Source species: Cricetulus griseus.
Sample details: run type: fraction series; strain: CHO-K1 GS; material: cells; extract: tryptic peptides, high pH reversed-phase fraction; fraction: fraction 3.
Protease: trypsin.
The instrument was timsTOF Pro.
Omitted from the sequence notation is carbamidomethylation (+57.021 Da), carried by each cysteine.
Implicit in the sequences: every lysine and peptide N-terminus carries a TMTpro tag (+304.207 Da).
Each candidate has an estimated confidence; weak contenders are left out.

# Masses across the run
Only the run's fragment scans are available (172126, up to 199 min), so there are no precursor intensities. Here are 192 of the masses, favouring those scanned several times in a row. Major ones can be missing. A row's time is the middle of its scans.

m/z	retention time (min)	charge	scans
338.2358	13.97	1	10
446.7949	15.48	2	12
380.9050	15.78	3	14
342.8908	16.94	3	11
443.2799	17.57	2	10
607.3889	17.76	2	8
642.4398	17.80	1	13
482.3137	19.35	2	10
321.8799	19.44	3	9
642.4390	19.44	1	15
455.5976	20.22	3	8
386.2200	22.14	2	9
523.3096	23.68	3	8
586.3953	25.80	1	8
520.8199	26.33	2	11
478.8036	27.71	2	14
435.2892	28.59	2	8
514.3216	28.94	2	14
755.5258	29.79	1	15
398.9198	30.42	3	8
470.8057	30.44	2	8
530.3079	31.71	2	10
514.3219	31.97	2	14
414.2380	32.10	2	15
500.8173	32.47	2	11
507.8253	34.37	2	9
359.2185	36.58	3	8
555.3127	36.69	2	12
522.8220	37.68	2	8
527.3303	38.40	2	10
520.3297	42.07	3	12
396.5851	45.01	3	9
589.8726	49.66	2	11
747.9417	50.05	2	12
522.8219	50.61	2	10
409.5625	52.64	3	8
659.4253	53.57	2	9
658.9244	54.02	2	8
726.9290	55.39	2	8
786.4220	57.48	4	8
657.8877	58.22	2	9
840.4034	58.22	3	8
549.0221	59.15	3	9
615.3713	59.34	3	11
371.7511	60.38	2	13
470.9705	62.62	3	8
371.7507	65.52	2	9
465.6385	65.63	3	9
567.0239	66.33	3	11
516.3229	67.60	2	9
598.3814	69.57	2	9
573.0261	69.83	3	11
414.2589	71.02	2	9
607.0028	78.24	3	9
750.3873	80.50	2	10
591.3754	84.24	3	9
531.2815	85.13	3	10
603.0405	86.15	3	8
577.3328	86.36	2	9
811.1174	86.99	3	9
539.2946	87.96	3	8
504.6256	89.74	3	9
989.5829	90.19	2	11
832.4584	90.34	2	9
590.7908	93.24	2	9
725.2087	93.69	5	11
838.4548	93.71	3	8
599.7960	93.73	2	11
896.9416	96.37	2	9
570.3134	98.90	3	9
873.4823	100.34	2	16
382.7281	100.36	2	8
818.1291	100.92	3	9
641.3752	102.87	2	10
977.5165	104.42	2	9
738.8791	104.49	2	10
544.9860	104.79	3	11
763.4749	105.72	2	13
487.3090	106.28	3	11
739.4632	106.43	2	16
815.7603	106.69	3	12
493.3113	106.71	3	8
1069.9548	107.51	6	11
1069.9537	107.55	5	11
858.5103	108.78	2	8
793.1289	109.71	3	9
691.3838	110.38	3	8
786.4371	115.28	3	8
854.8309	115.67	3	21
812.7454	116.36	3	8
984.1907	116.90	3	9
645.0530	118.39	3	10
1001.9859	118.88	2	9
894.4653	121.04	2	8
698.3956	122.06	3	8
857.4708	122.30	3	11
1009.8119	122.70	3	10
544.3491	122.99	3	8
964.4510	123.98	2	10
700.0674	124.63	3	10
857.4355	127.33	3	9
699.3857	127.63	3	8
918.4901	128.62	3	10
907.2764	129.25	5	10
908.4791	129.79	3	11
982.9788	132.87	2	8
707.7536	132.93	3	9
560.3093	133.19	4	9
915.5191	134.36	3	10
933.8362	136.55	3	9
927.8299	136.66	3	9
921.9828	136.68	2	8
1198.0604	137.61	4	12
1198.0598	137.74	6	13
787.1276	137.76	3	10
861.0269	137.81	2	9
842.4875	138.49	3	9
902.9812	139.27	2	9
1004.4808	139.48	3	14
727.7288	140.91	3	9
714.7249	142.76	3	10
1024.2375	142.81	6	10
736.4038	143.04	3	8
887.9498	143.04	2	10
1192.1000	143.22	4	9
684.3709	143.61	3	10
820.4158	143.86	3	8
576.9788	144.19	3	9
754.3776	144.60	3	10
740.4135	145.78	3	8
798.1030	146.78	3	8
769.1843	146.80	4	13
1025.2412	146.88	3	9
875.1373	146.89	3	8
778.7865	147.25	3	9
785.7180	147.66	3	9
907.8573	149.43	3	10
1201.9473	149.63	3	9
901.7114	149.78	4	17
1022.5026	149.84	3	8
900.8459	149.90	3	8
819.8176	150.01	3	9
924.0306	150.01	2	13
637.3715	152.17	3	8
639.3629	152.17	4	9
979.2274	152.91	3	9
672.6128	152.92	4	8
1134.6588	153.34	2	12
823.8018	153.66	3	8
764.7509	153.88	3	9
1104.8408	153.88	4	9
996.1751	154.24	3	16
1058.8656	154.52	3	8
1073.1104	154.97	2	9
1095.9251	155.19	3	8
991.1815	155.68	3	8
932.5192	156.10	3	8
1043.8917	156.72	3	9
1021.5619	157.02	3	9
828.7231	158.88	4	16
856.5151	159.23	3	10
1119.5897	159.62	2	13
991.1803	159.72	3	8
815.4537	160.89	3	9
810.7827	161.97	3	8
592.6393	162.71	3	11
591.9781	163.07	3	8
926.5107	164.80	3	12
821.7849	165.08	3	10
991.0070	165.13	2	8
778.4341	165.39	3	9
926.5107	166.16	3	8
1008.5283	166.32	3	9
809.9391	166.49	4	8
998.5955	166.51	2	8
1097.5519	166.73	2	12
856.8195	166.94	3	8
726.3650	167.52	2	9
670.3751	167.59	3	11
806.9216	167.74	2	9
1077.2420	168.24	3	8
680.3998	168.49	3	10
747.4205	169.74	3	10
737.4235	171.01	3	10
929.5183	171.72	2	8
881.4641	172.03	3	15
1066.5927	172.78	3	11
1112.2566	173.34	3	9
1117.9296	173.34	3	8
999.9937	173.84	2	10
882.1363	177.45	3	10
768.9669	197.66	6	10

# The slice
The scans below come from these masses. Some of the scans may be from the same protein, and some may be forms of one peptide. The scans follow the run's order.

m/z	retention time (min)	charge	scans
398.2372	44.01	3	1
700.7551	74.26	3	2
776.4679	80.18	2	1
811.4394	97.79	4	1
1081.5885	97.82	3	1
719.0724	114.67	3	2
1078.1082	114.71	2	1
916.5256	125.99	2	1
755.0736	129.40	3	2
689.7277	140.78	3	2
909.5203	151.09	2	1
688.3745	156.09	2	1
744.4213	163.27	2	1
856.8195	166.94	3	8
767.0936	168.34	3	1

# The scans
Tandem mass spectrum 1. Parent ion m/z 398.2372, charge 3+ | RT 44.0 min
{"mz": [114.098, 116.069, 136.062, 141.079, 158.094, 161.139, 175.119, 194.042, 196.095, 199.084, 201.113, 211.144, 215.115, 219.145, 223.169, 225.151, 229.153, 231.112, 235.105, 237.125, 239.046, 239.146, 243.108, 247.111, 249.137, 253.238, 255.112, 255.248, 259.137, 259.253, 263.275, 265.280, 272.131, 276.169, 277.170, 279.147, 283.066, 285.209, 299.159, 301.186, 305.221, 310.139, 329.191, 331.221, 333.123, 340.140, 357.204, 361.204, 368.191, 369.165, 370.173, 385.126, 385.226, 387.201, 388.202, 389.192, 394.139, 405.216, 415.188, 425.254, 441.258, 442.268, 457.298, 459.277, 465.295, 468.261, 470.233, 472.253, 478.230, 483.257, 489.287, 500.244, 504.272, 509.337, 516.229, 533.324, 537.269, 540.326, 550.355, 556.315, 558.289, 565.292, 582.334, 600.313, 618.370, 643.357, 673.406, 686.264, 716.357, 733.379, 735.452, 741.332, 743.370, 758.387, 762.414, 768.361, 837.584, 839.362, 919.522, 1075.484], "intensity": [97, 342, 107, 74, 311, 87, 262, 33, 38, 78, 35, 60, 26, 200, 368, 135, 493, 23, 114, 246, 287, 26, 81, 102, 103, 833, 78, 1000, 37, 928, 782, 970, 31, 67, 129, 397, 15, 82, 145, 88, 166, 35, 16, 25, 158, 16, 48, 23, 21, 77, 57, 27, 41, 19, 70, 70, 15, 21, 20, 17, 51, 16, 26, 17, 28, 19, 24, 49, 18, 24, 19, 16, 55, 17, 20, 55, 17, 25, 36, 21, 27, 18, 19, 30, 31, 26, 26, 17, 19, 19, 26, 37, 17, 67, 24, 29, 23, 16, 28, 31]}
Call: IDRVETR, probability 90%
Labelled peaks:
| m/z | ion |
|---|---|
| 175.119 | y1 +R |
| 276.169 | y2 +T |
| 405.216 | y3 +E |
| 504.272 | y4 +V |
| 388.202 | y6^2 +DR |
| 533.324 | b2 +ID |
| 459.277 | b5^2 +RVE |
| 158.094 | y1-NH3 |
| 259.137 | y2-NH3 |
| 387.201 | y3-H2O |
| 643.357 | y5-NH3 |
| 758.387 | y6-NH3 |

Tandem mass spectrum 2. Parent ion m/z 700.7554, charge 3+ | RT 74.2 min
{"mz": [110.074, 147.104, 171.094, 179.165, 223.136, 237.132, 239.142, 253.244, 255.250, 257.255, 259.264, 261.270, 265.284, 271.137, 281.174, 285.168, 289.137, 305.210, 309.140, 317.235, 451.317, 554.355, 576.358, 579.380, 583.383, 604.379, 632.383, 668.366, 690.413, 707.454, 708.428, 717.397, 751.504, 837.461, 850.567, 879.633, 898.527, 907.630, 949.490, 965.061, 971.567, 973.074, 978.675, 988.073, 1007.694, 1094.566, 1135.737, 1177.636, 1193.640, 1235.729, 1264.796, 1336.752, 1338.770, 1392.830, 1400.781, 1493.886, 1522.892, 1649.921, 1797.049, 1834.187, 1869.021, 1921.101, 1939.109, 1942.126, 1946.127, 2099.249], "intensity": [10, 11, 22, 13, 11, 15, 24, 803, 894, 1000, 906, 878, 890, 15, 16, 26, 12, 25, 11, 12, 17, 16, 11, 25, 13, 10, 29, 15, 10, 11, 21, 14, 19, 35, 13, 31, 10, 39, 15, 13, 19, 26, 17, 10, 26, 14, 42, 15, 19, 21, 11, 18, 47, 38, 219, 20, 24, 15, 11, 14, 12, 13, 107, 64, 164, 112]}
Call: KGIVEQEEQK, probability 90%
Labelled peaks:
| m/z | ion |
|---|---|
| 451.317 | y1 +K |
| 579.380 | y2 +Q |
| 708.428 | y3 +E |
| 837.461 | y4 +E |
| 1094.566 | y6 +EQ |
| 1193.640 | y7 +V |
| 907.630 | b3 +KGI |
| 1135.737 | b5 +VE |
| 1392.830 | b7 +QE |
| 1649.921 | b9 +EQ |
| 690.413 | y3-H2O |
| 879.633 | a3 |

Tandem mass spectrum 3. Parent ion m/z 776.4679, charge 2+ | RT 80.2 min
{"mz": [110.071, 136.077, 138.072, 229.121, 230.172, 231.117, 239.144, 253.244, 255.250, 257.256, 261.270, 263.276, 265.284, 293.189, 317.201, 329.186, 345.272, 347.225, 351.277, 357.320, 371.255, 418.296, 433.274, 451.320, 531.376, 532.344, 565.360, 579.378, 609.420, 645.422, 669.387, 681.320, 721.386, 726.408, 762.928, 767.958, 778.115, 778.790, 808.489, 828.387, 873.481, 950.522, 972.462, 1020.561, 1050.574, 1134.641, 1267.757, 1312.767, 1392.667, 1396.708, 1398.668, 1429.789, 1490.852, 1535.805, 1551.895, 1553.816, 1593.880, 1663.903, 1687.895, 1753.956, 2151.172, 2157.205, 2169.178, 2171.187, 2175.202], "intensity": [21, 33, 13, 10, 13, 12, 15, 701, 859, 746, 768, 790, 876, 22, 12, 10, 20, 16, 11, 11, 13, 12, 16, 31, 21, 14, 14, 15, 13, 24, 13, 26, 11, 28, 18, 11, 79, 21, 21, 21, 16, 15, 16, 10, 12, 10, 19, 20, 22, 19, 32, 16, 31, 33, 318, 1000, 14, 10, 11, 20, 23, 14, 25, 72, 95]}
Call: LLAEQQNK, probability 90%
Labelled peaks:
| m/z | ion |
|---|---|
| 451.320 | y1 +K |
| 565.360 | y2 +N |
| 950.522 | y5 +EQQ |
| 1134.641 | y7 +LA |
| 418.296 | b1 +L |
| 531.376 | b2 +L |
| 767.958 | prec-NH3^2 |

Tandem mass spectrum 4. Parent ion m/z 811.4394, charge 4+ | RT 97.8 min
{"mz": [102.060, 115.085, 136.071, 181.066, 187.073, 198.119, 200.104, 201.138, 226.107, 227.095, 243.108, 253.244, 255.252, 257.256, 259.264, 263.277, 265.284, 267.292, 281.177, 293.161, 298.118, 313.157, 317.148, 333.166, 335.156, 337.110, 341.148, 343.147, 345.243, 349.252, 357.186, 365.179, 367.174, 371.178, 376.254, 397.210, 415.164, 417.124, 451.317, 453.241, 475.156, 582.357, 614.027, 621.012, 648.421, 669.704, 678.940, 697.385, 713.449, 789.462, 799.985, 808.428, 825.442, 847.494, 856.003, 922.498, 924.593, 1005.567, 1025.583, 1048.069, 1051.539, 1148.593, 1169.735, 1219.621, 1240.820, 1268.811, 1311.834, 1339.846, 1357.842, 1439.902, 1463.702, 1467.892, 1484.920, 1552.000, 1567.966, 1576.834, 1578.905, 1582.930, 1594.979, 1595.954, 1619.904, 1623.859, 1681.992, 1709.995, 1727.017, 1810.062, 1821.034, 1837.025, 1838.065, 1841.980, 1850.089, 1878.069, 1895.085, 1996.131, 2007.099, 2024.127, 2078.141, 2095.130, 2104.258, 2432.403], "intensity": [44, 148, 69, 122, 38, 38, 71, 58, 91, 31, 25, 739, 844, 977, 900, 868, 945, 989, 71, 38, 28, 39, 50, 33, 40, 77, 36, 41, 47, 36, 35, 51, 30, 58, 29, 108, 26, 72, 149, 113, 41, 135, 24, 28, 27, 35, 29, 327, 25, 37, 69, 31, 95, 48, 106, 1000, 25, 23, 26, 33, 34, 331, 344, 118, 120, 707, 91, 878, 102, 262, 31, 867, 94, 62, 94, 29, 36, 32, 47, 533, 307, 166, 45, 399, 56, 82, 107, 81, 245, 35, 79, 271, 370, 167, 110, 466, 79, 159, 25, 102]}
Call: VLRPQVTAVAQQNQGEAPEPQDMK, probability 99%
Labelled peaks:
| m/z | ion |
|---|---|
| 451.317 | y1 +K |
| 582.357 | y2 +M |
| 697.385 | y3 +D |
| 825.442 | y4 +Q |
| 922.498 | y5 +P |
| 1051.539 | y6 +E |
| 1148.593 | y7 +P |
| 1219.621 | y8 +A |
| 1169.735 | b8 |
| 1268.811 | b9 +V |
| 1339.846 | b10 +A |
| 1467.892 | b11 +Q |
| 1595.954 | b12 +Q |
| 1709.995 | b13 +N |
| 1838.065 | b14 +Q |
| 1895.085 | b15 +G |
| 2024.127 | b16 +E |
| 2095.130 | b17 +A |
| 1048.069 | b17^2 |
| 808.428 | y4-NH3 |
| 453.241 | y5-NH3^2 |
| 1578.905 | b12-NH3 |
| 789.462 | b12-H2O^2 |
| 1821.034 | b14-NH3 |
| 1878.069 | b15-NH3 |
| 2007.099 | b16-NH3 |
| 2078.141 | b17-NH3 |
| 1311.834 | a10 |
| 1439.902 | a11 |
| 1567.966 | a12 |
| 1681.992 | a13 |
| 1810.062 | a14 |
| 1996.131 | a16 |
| 187.073 | internal GE |
| 200.104 | internal AQ |
| 243.108 | internal QN |

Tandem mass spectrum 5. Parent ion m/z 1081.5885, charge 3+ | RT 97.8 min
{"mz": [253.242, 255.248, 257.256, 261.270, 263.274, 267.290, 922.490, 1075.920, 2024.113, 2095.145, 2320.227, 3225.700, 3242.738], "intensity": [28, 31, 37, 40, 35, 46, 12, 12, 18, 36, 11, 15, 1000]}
The same neutral mass as scan 4, in a different charge state and at about the same time. Shared peaks include that scan's b16, b17 and y5.
Call: VLRPQVTAVAQQNQGEAPEPQDMK, probability 60%
Labelled peaks:
| m/z | ion |
|---|---|
| 922.490 | y5 |
| 2024.113 | b16 |
| 2095.145 | b17 +A |
| 1075.920 | prec-NH3^3 |
| 3242.738 | prec |

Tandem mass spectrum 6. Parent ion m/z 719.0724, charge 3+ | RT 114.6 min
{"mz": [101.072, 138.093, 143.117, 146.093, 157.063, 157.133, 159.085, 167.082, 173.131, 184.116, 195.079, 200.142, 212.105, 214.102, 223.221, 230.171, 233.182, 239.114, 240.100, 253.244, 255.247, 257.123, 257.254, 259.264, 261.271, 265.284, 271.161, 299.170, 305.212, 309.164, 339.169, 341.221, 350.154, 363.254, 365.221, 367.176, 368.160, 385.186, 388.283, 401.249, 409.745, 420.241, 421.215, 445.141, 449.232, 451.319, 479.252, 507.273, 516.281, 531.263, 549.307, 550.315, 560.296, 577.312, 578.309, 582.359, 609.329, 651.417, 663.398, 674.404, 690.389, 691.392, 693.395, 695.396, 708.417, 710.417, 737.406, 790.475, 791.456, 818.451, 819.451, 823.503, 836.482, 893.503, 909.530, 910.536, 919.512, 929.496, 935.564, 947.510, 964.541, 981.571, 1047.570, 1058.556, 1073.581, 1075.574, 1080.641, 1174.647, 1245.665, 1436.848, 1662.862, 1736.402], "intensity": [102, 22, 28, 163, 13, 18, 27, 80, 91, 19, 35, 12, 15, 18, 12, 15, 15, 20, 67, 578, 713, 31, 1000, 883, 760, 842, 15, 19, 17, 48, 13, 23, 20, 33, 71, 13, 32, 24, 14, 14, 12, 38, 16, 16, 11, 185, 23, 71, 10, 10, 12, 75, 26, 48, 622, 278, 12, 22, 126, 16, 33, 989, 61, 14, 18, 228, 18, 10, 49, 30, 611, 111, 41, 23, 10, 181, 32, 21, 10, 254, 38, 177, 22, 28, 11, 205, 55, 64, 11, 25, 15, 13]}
Call: DSAIQQQVASLQMK, probability 99%
Labelled peaks:
| m/z | ion |
|---|---|
| 451.319 | y1 +K |
| 582.359 | y2 +M |
| 710.417 | y3 +Q |
| 823.503 | y4 +L |
| 910.536 | y5 +S |
| 981.571 | y6 +A |
| 1080.641 | y7 +V |
| 420.241 | b1 +D |
| 507.273 | b2 +S |
| 578.309 | b3 +A |
| 691.392 | b4 +I |
| 819.451 | b5 +Q |
| 947.510 | b6 +Q |
| 1075.574 | b7 +Q |
| 1174.647 | b8 +V |
| 1245.665 | b9 +A |
| 693.395 | y3-NH3 |
| 893.503 | y5-NH3 |
| 964.541 | y6-NH3 |
| 560.296 | b3-H2O |
| 929.496 | b6-H2O |
| 550.315 | a3 |
| 663.398 | a4 |
| 791.456 | a5 |
| 919.512 | a6 |
| 1047.570 | a7 |
| 299.170 | internal QVA |
| 101.072 | imm. Q |
| 305.212 | intact tag |

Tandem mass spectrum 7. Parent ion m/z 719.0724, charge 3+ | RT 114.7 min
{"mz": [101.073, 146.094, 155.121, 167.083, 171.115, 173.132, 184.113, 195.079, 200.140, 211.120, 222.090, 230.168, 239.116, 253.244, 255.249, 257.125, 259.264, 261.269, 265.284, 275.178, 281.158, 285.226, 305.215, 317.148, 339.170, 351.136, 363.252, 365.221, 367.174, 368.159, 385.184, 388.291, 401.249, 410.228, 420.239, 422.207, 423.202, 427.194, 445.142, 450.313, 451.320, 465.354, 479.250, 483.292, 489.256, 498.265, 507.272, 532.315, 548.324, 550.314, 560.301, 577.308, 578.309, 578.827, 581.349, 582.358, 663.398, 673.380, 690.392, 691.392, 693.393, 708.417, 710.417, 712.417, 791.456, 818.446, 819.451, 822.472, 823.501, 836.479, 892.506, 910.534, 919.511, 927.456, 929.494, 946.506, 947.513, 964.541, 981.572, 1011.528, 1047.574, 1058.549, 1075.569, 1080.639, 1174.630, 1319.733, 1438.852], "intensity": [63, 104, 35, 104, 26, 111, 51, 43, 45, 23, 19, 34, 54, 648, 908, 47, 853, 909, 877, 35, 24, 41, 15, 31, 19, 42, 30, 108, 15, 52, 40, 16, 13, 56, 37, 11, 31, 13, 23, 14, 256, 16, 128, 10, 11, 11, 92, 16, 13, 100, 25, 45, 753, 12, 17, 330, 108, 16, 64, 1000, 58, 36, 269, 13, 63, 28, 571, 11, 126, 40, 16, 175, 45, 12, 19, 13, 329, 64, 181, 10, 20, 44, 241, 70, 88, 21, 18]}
The same precursor as scan 6 and at about the same time. Recurring here: that scan's b8, y1, y2, y3, y4, y5, y6 and y7.
Call: DSAIQQQVASLQMK, probability 99%
Labelled peaks:
| m/z | ion |
|---|---|
| 451.320 | y1 +K |
| 582.358 | y2 +M |
| 710.417 | y3 +Q |
| 823.501 | y4 +L |
| 910.534 | y5 +S |
| 981.572 | y6 +A |
| 1080.639 | y7 +V |
| 420.239 | b1 +D |
| 507.272 | b2 +S |
| 578.309 | b3 +A |
| 691.392 | b4 +I |
| 819.451 | b5 +Q |
| 947.513 | b6 +Q |
| 1075.569 | b7 +Q |
| 1174.630 | b8 +V |
| 693.393 | y3-NH3 |
| 964.541 | y6-NH3 |
| 532.315 | y7-NH3^2 |
| 1319.733 | y9-NH3 |
| 560.301 | b3-H2O |
| 673.380 | b4-H2O |
| 929.494 | b6-H2O |
| 1058.549 | b7-NH3 |
| 550.314 | a3 |
| 663.398 | a4 |
| 791.456 | a5 |
| 919.511 | a6 |
| 1047.574 | a7 |
| 257.125 | internal QQ |
| 385.184 | internal QQQ |
| 498.265 | internal IQQQ |
| 305.215 | intact tag |

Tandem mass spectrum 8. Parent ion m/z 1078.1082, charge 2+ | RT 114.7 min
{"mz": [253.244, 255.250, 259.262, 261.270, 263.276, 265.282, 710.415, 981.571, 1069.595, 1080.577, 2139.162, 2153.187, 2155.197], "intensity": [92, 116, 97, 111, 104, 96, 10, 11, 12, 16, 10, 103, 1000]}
Call: DSAIQQQVASLQMK, probability 60%
Labelled peaks:
| m/z | ion |
|---|---|
| 710.415 | y3 +QMK |
| 981.571 | y6 +ASL |
| 1069.595 | prec-NH3^2 |
| 2155.197 | prec |

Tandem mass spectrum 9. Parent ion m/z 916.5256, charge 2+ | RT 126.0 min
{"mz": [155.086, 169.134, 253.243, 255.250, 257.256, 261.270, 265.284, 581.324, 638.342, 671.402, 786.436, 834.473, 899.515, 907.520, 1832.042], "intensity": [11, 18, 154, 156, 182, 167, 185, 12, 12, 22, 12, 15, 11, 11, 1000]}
Call: EFGPVVIDYGK, probability 90%
Labelled peaks:
| m/z | ion |
|---|---|
| 671.402 | y3 +YGK |
| 786.436 | y4 +D |
| 899.515 | y5 +I |
| 581.324 | b2 +EF |
| 638.342 | b3 +G |
| 834.473 | b5 +PV |
| 907.520 | prec-H2O^2 |
| 1832.042 | prec |

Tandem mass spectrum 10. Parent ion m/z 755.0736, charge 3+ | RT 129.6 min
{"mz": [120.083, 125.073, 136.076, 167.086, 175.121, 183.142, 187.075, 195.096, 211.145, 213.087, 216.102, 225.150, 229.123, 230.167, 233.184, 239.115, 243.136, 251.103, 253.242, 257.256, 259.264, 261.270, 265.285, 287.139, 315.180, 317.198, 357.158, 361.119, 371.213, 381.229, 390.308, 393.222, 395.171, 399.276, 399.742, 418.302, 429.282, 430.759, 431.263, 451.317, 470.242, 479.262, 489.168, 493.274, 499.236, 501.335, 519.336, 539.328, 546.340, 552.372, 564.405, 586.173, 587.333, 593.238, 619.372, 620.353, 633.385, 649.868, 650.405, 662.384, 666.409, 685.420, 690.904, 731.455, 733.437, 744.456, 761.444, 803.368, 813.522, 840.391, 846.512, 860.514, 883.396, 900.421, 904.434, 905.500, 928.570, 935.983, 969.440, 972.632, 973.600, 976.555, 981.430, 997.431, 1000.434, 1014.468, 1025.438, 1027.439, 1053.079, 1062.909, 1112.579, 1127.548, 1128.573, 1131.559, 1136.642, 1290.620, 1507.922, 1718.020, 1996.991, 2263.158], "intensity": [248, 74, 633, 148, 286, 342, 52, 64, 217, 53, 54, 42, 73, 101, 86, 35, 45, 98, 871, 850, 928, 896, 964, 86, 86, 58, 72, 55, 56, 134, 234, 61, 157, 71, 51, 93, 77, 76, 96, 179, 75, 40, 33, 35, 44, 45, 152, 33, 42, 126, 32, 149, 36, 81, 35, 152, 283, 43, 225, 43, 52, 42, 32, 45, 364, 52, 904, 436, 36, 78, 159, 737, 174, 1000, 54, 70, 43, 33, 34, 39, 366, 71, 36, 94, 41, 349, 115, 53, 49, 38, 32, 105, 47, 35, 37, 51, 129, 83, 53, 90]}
Call: ITNQVIYLNPPIEECR, probability 99%
Labelled peaks:
| m/z | ion |
|---|---|
| 175.121 | y1 +R |
| 593.238 | y4 +EEC |
| 803.368 | y6 +PI |
| 900.421 | y7 +P |
| 1014.468 | y8 +N |
| 1127.548 | y9 +L |
| 1290.620 | y10 +Y |
| 418.302 | b1 +I |
| 519.336 | b2 +T |
| 633.385 | b3 +N |
| 761.444 | b4 +Q |
| 860.514 | b5 +V |
| 973.600 | b6 +I |
| 1136.642 | b7 +Y |
| 883.396 | y7-NH3 |
| 997.431 | y8-NH3 |
| 501.335 | b2-H2O |
| 390.308 | a1 |
| 136.076 | imm. Y |

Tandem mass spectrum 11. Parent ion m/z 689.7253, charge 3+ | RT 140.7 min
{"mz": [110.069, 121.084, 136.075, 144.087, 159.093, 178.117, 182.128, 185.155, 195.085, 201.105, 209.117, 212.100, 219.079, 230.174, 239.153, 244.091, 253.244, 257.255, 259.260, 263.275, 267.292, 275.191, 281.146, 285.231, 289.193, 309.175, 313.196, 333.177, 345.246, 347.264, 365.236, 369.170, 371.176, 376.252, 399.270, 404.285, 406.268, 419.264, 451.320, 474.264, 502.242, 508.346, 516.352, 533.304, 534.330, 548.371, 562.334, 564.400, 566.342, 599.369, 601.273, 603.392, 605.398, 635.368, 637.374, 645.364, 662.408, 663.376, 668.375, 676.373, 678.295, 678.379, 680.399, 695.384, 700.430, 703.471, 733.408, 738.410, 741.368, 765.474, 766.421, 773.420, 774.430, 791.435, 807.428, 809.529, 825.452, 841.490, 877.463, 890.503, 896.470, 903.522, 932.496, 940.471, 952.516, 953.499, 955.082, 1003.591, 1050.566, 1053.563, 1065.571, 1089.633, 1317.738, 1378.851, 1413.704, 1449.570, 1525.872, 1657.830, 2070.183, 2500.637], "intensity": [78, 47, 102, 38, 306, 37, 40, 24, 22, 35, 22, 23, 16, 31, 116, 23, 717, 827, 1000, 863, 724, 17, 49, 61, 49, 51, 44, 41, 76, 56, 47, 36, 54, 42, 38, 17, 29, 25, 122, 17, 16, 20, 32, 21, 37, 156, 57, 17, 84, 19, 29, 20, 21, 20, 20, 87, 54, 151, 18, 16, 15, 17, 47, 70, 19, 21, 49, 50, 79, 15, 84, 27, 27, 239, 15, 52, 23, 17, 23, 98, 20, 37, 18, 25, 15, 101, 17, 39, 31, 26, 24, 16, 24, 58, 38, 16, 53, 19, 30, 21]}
Call: AWTQVLLGQAEDK, probability 99%
Labelled peaks:
| m/z | ion |
|---|---|
| 451.320 | y1 +K |
| 566.342 | y2 +D |
| 695.384 | y3 +E |
| 766.421 | y4 +A |
| 376.252 | b1 +A |
| 562.334 | b2 +W |
| 663.376 | b3 +T |
| 791.435 | b4 +Q |
| 890.503 | b5 +V |
| 1003.591 | b6 +L |
| 877.463 | y5-NH3 |
| 645.364 | b3-H2O |
| 773.420 | b4-H2O |
| 534.330 | a2 |
| 159.093 | imm. W |

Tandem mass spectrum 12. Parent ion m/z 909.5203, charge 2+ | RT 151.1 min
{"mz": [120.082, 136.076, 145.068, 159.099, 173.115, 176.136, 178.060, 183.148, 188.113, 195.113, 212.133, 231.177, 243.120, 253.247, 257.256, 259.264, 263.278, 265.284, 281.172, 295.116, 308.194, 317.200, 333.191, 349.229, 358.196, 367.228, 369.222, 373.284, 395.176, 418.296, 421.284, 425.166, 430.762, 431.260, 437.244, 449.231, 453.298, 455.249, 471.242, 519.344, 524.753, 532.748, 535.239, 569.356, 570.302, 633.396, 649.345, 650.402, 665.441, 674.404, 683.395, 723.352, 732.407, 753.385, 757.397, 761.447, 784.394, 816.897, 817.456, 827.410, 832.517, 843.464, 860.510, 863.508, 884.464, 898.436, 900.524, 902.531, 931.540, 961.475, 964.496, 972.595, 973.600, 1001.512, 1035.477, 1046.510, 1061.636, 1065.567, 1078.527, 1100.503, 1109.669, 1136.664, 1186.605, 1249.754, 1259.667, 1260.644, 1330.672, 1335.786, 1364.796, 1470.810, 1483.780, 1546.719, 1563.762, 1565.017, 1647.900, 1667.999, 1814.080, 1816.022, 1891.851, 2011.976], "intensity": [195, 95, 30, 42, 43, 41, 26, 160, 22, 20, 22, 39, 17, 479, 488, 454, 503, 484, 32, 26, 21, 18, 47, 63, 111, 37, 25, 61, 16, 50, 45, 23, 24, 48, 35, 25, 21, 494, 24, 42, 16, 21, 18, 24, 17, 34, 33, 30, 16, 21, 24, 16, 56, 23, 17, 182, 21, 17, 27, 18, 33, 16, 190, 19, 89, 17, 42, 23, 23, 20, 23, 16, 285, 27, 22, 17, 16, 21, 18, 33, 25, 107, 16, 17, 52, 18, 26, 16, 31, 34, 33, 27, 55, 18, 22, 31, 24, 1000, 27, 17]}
Relative to scan 10, the neutral mass is about 445.17 Da lighter. Shared peaks include that scan's b1, b2, b3, b4, b5, b6 and b7. Shifted by that mass: that scan's y6 to 358.196 (y3 here), y7 to 455.249 (y4 here).
Call: ITNQVIYLNPPIE, probability 99%
Labelled peaks:
| m/z | ion |
|---|---|
| 358.196 | y3 +PIE |
| 455.249 | y4 +P |
| 418.296 | b1 +I |
| 519.344 | b2 +T |
| 633.396 | b3 +N |
| 761.447 | b4 +Q |
| 860.510 | b5 +V |
| 973.600 | b6 +I |
| 1136.664 | b7 +Y |
| 1249.754 | b8 +L |
| 437.244 | y4-H2O |
| 832.517 | a5 |
| 900.524 | prec-H2O^2 |
| 308.194 | internal PPI |
| 136.076 | imm. Y |

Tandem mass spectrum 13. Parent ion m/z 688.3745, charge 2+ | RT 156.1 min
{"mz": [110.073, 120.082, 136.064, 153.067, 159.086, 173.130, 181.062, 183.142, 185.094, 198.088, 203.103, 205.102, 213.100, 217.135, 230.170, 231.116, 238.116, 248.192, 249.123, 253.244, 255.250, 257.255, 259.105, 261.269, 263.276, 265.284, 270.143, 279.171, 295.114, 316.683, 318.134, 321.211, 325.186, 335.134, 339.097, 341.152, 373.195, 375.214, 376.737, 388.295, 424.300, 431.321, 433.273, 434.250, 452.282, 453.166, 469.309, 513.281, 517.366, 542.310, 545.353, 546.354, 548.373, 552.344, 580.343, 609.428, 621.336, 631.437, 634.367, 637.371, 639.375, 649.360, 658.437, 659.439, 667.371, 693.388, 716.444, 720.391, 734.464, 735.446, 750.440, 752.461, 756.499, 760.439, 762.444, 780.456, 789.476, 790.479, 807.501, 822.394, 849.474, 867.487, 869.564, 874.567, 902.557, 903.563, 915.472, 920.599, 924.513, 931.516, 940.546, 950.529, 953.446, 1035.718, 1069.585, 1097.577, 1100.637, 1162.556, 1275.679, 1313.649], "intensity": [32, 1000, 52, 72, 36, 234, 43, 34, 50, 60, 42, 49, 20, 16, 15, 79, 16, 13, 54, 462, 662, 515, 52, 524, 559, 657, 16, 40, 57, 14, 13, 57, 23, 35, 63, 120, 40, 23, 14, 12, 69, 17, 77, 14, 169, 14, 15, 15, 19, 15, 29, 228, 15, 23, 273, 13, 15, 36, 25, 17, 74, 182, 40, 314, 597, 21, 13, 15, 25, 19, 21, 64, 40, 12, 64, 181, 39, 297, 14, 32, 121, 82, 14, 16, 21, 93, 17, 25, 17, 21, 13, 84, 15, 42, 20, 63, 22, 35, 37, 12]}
Call: FQSISTEFL, probability 98%
Labelled peaks:
| m/z | ion |
|---|---|
| 279.171 | y2 +FL |
| 452.282 | b1 +F |
| 580.343 | b2 +Q |
| 667.371 | b3 +S |
| 780.456 | b4 +I |
| 867.487 | b5 +S |
| 1097.577 | b7 +TE |
| 649.360 | b3-H2O |
| 762.444 | b4-H2O |
| 849.474 | b5-H2O |
| 950.529 | b6-H2O |
| 552.344 | a2 |
| 639.375 | a3 |
| 752.461 | a4 |
| 1069.585 | a7 |
| 120.082 | imm. F |

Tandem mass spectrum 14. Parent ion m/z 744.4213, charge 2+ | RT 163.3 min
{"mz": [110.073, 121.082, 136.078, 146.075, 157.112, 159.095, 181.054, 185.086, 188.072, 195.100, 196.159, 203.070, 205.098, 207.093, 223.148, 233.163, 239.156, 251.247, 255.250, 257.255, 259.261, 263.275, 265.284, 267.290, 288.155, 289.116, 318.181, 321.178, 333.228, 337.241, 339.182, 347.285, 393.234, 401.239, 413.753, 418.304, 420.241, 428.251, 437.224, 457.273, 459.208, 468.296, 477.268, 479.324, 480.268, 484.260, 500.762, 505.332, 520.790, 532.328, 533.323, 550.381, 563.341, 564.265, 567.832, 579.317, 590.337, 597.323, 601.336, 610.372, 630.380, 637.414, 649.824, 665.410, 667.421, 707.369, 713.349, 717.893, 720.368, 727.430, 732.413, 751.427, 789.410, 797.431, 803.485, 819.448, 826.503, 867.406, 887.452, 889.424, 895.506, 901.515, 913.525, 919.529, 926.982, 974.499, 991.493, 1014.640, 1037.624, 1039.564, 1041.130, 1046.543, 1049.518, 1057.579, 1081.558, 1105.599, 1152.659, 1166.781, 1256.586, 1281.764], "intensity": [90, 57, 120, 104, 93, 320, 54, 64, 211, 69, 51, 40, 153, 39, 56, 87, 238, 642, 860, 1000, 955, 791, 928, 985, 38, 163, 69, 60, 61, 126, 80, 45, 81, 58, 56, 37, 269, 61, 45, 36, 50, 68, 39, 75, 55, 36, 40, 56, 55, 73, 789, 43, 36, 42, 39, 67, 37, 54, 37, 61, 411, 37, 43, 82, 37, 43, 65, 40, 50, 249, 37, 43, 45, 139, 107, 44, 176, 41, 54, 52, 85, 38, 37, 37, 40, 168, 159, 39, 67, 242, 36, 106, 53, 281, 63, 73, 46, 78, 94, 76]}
Call: DLPPVSGSIIW, probability 99%
Labelled peaks:
| m/z | ion |
|---|---|
| 205.098 | y1 +W |
| 318.181 | y2 +I |
| 420.241 | b1 +D |
| 533.323 | b2 +L |
| 630.380 | b3 +P |
| 727.430 | b4 +P |
| 826.503 | b5 +V |
| 913.525 | b6 +S |
| 1057.579 | b8 +GS |
| 895.506 | b6-H2O |
| 1039.564 | b8-H2O |
| 1152.659 | b9-H2O |
| 505.332 | a2 |

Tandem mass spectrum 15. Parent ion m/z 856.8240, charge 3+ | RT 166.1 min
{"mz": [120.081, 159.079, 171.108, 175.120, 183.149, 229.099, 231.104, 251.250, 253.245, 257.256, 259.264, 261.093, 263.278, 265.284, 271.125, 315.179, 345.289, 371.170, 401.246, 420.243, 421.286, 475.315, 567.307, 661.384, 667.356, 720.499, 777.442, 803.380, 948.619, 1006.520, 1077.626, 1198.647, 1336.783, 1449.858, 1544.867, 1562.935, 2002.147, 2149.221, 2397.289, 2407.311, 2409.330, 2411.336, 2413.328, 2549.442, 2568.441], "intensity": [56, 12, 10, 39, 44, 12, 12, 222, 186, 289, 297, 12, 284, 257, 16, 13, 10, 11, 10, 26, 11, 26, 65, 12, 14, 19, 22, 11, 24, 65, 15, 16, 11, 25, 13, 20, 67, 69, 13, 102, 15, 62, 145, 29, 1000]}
Call: DFPLNDLLSATELDKIR, probability 90%
Labelled peaks:
| m/z | ion |
|---|---|
| 175.120 | y1 +R |
| 720.499 | y3 +KI |
| 948.619 | y5 +LD |
| 1336.783 | y9 |
| 1449.858 | y10 +L |
| 1562.935 | y11 +L |
| 2002.147 | y15 |
| 2149.221 | y16 +F |
| 420.243 | b1 +D |
| 567.307 | b2 +F |
| 777.442 | b4 +PL |
| 1006.520 | b6 +ND |
| 2568.441 | prec |
| 120.081 | imm. F |

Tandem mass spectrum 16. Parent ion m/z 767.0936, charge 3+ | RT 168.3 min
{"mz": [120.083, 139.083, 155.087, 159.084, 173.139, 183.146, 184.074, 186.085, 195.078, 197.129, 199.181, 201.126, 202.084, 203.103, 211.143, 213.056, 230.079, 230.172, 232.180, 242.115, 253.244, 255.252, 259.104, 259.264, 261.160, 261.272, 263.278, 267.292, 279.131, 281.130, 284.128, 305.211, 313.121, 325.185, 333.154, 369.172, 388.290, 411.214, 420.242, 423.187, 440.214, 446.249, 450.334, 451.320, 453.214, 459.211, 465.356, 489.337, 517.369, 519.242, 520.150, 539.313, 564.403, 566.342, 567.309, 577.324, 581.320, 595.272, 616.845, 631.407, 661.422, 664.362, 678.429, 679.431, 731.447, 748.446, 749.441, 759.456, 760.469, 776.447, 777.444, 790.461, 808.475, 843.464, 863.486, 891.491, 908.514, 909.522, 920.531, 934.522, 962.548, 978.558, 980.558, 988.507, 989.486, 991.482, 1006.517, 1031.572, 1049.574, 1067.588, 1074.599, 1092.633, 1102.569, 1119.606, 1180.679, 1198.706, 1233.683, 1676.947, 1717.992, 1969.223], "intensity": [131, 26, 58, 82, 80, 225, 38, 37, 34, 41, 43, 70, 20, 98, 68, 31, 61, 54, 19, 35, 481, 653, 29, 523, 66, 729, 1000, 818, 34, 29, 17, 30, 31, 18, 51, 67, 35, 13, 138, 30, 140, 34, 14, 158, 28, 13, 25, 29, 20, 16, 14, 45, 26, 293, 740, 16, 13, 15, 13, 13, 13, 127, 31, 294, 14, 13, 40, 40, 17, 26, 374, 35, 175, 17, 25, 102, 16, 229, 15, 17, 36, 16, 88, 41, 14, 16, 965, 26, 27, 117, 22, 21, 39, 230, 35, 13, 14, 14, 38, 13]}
Relative to scan 15, the neutral mass is about 269.19 Da lighter. Shared peaks include scan 15's b1, b2, b4 and b6. Shifted by that mass: scan 15's y5 to 679.431 (y3 here), y9 to 1067.588 (y7 here), y10 to 1180.679 (y8 here).
Call: DFPLNDLLSATELDK, probability 99%
Labelled peaks:
| m/z | ion |
|---|---|
| 451.320 | y1 +K |
| 566.342 | y2 +D |
| 679.431 | y3 +L |
| 808.475 | y4 +E |
| 909.522 | y5 +T |
| 980.558 | y6 +A |
| 1067.588 | y7 +S |
| 1180.679 | y8 +L |
| 420.242 | b1 +D |
| 567.309 | b2 +F |
| 664.362 | b3 +P |
| 777.444 | b4 +L |
| 891.491 | b5 +N |
| 1006.517 | b6 +D |
| 1119.606 | b7 +L |
| 661.422 | y3-H2O |
| 790.461 | y4-H2O |
| 962.548 | y6-H2O |
| 1049.574 | y7-H2O |
| 988.507 | b6-H2O |
| 989.486 | b6-NH3 |
| 1102.569 | b7-NH3 |
| 539.313 | a2 |
| 325.185 | internal PLN |
| 440.214 | internal PLND |
| 459.211 | internal TELD |
| 120.083 | imm. F |

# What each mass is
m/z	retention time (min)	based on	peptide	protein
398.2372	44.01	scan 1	IDRVETR	Dync1h1
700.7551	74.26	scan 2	KGIVEQEEQK	C6H9orf78
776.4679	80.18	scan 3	LLAEQQNK	C6H9orf78
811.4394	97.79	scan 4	VLRPQVTAVAQQNQGEAPEPQDMK	Dync1h1
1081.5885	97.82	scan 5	VLRPQVTAVAQQNQGEAPEPQDMK (uncertain)	Dync1h1, if the peptide is right
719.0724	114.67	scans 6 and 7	DSAIQQQVASLQMK	Dync1h1
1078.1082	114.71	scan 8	DSAIQQQVASLQMK (uncertain)	Dync1h1, if the peptide is right
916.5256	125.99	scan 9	EFGPVVIDYGK	Dync1h1
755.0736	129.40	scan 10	ITNQVIYLNPPIEECR	Dync1h1
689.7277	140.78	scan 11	AWTQVLLGQAEDK	Dync1h1
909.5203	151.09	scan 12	ITNQVIYLNPPIE	Dync1h1
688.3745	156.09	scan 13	FQSISTEFL	Dync1h1
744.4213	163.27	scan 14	DLPPVSGSIIW	Dync1h1
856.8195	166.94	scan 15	DFPLNDLLSATELDKIR	Dync1h1
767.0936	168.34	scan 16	DFPLNDLLSATELDK	Dync1h1

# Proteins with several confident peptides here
- Scans 1, 4, 6, 7, 9, 10, 11, 12, 13, 14, 15 and 16: 11 peptides of Cytoplasmic dynein 1 heavy chain 1 (Dync1h1, A0A8C2QIZ6). These scans cover residues 342-358, 487-510, 561-567, 644-654, 925-937, 968-983, 1105-1115, 1233-1246 and 1572-1580 of its 4650 residues. Scans 5 and 8 may belong here too.
- Scans 2 and 3: 2 peptides of Telomere length and silencing protein 1 homolog isoform X2 (C6H9orf78, G3IGZ6). These scans cover residues 127-136 and 197-204 of its 289 residues.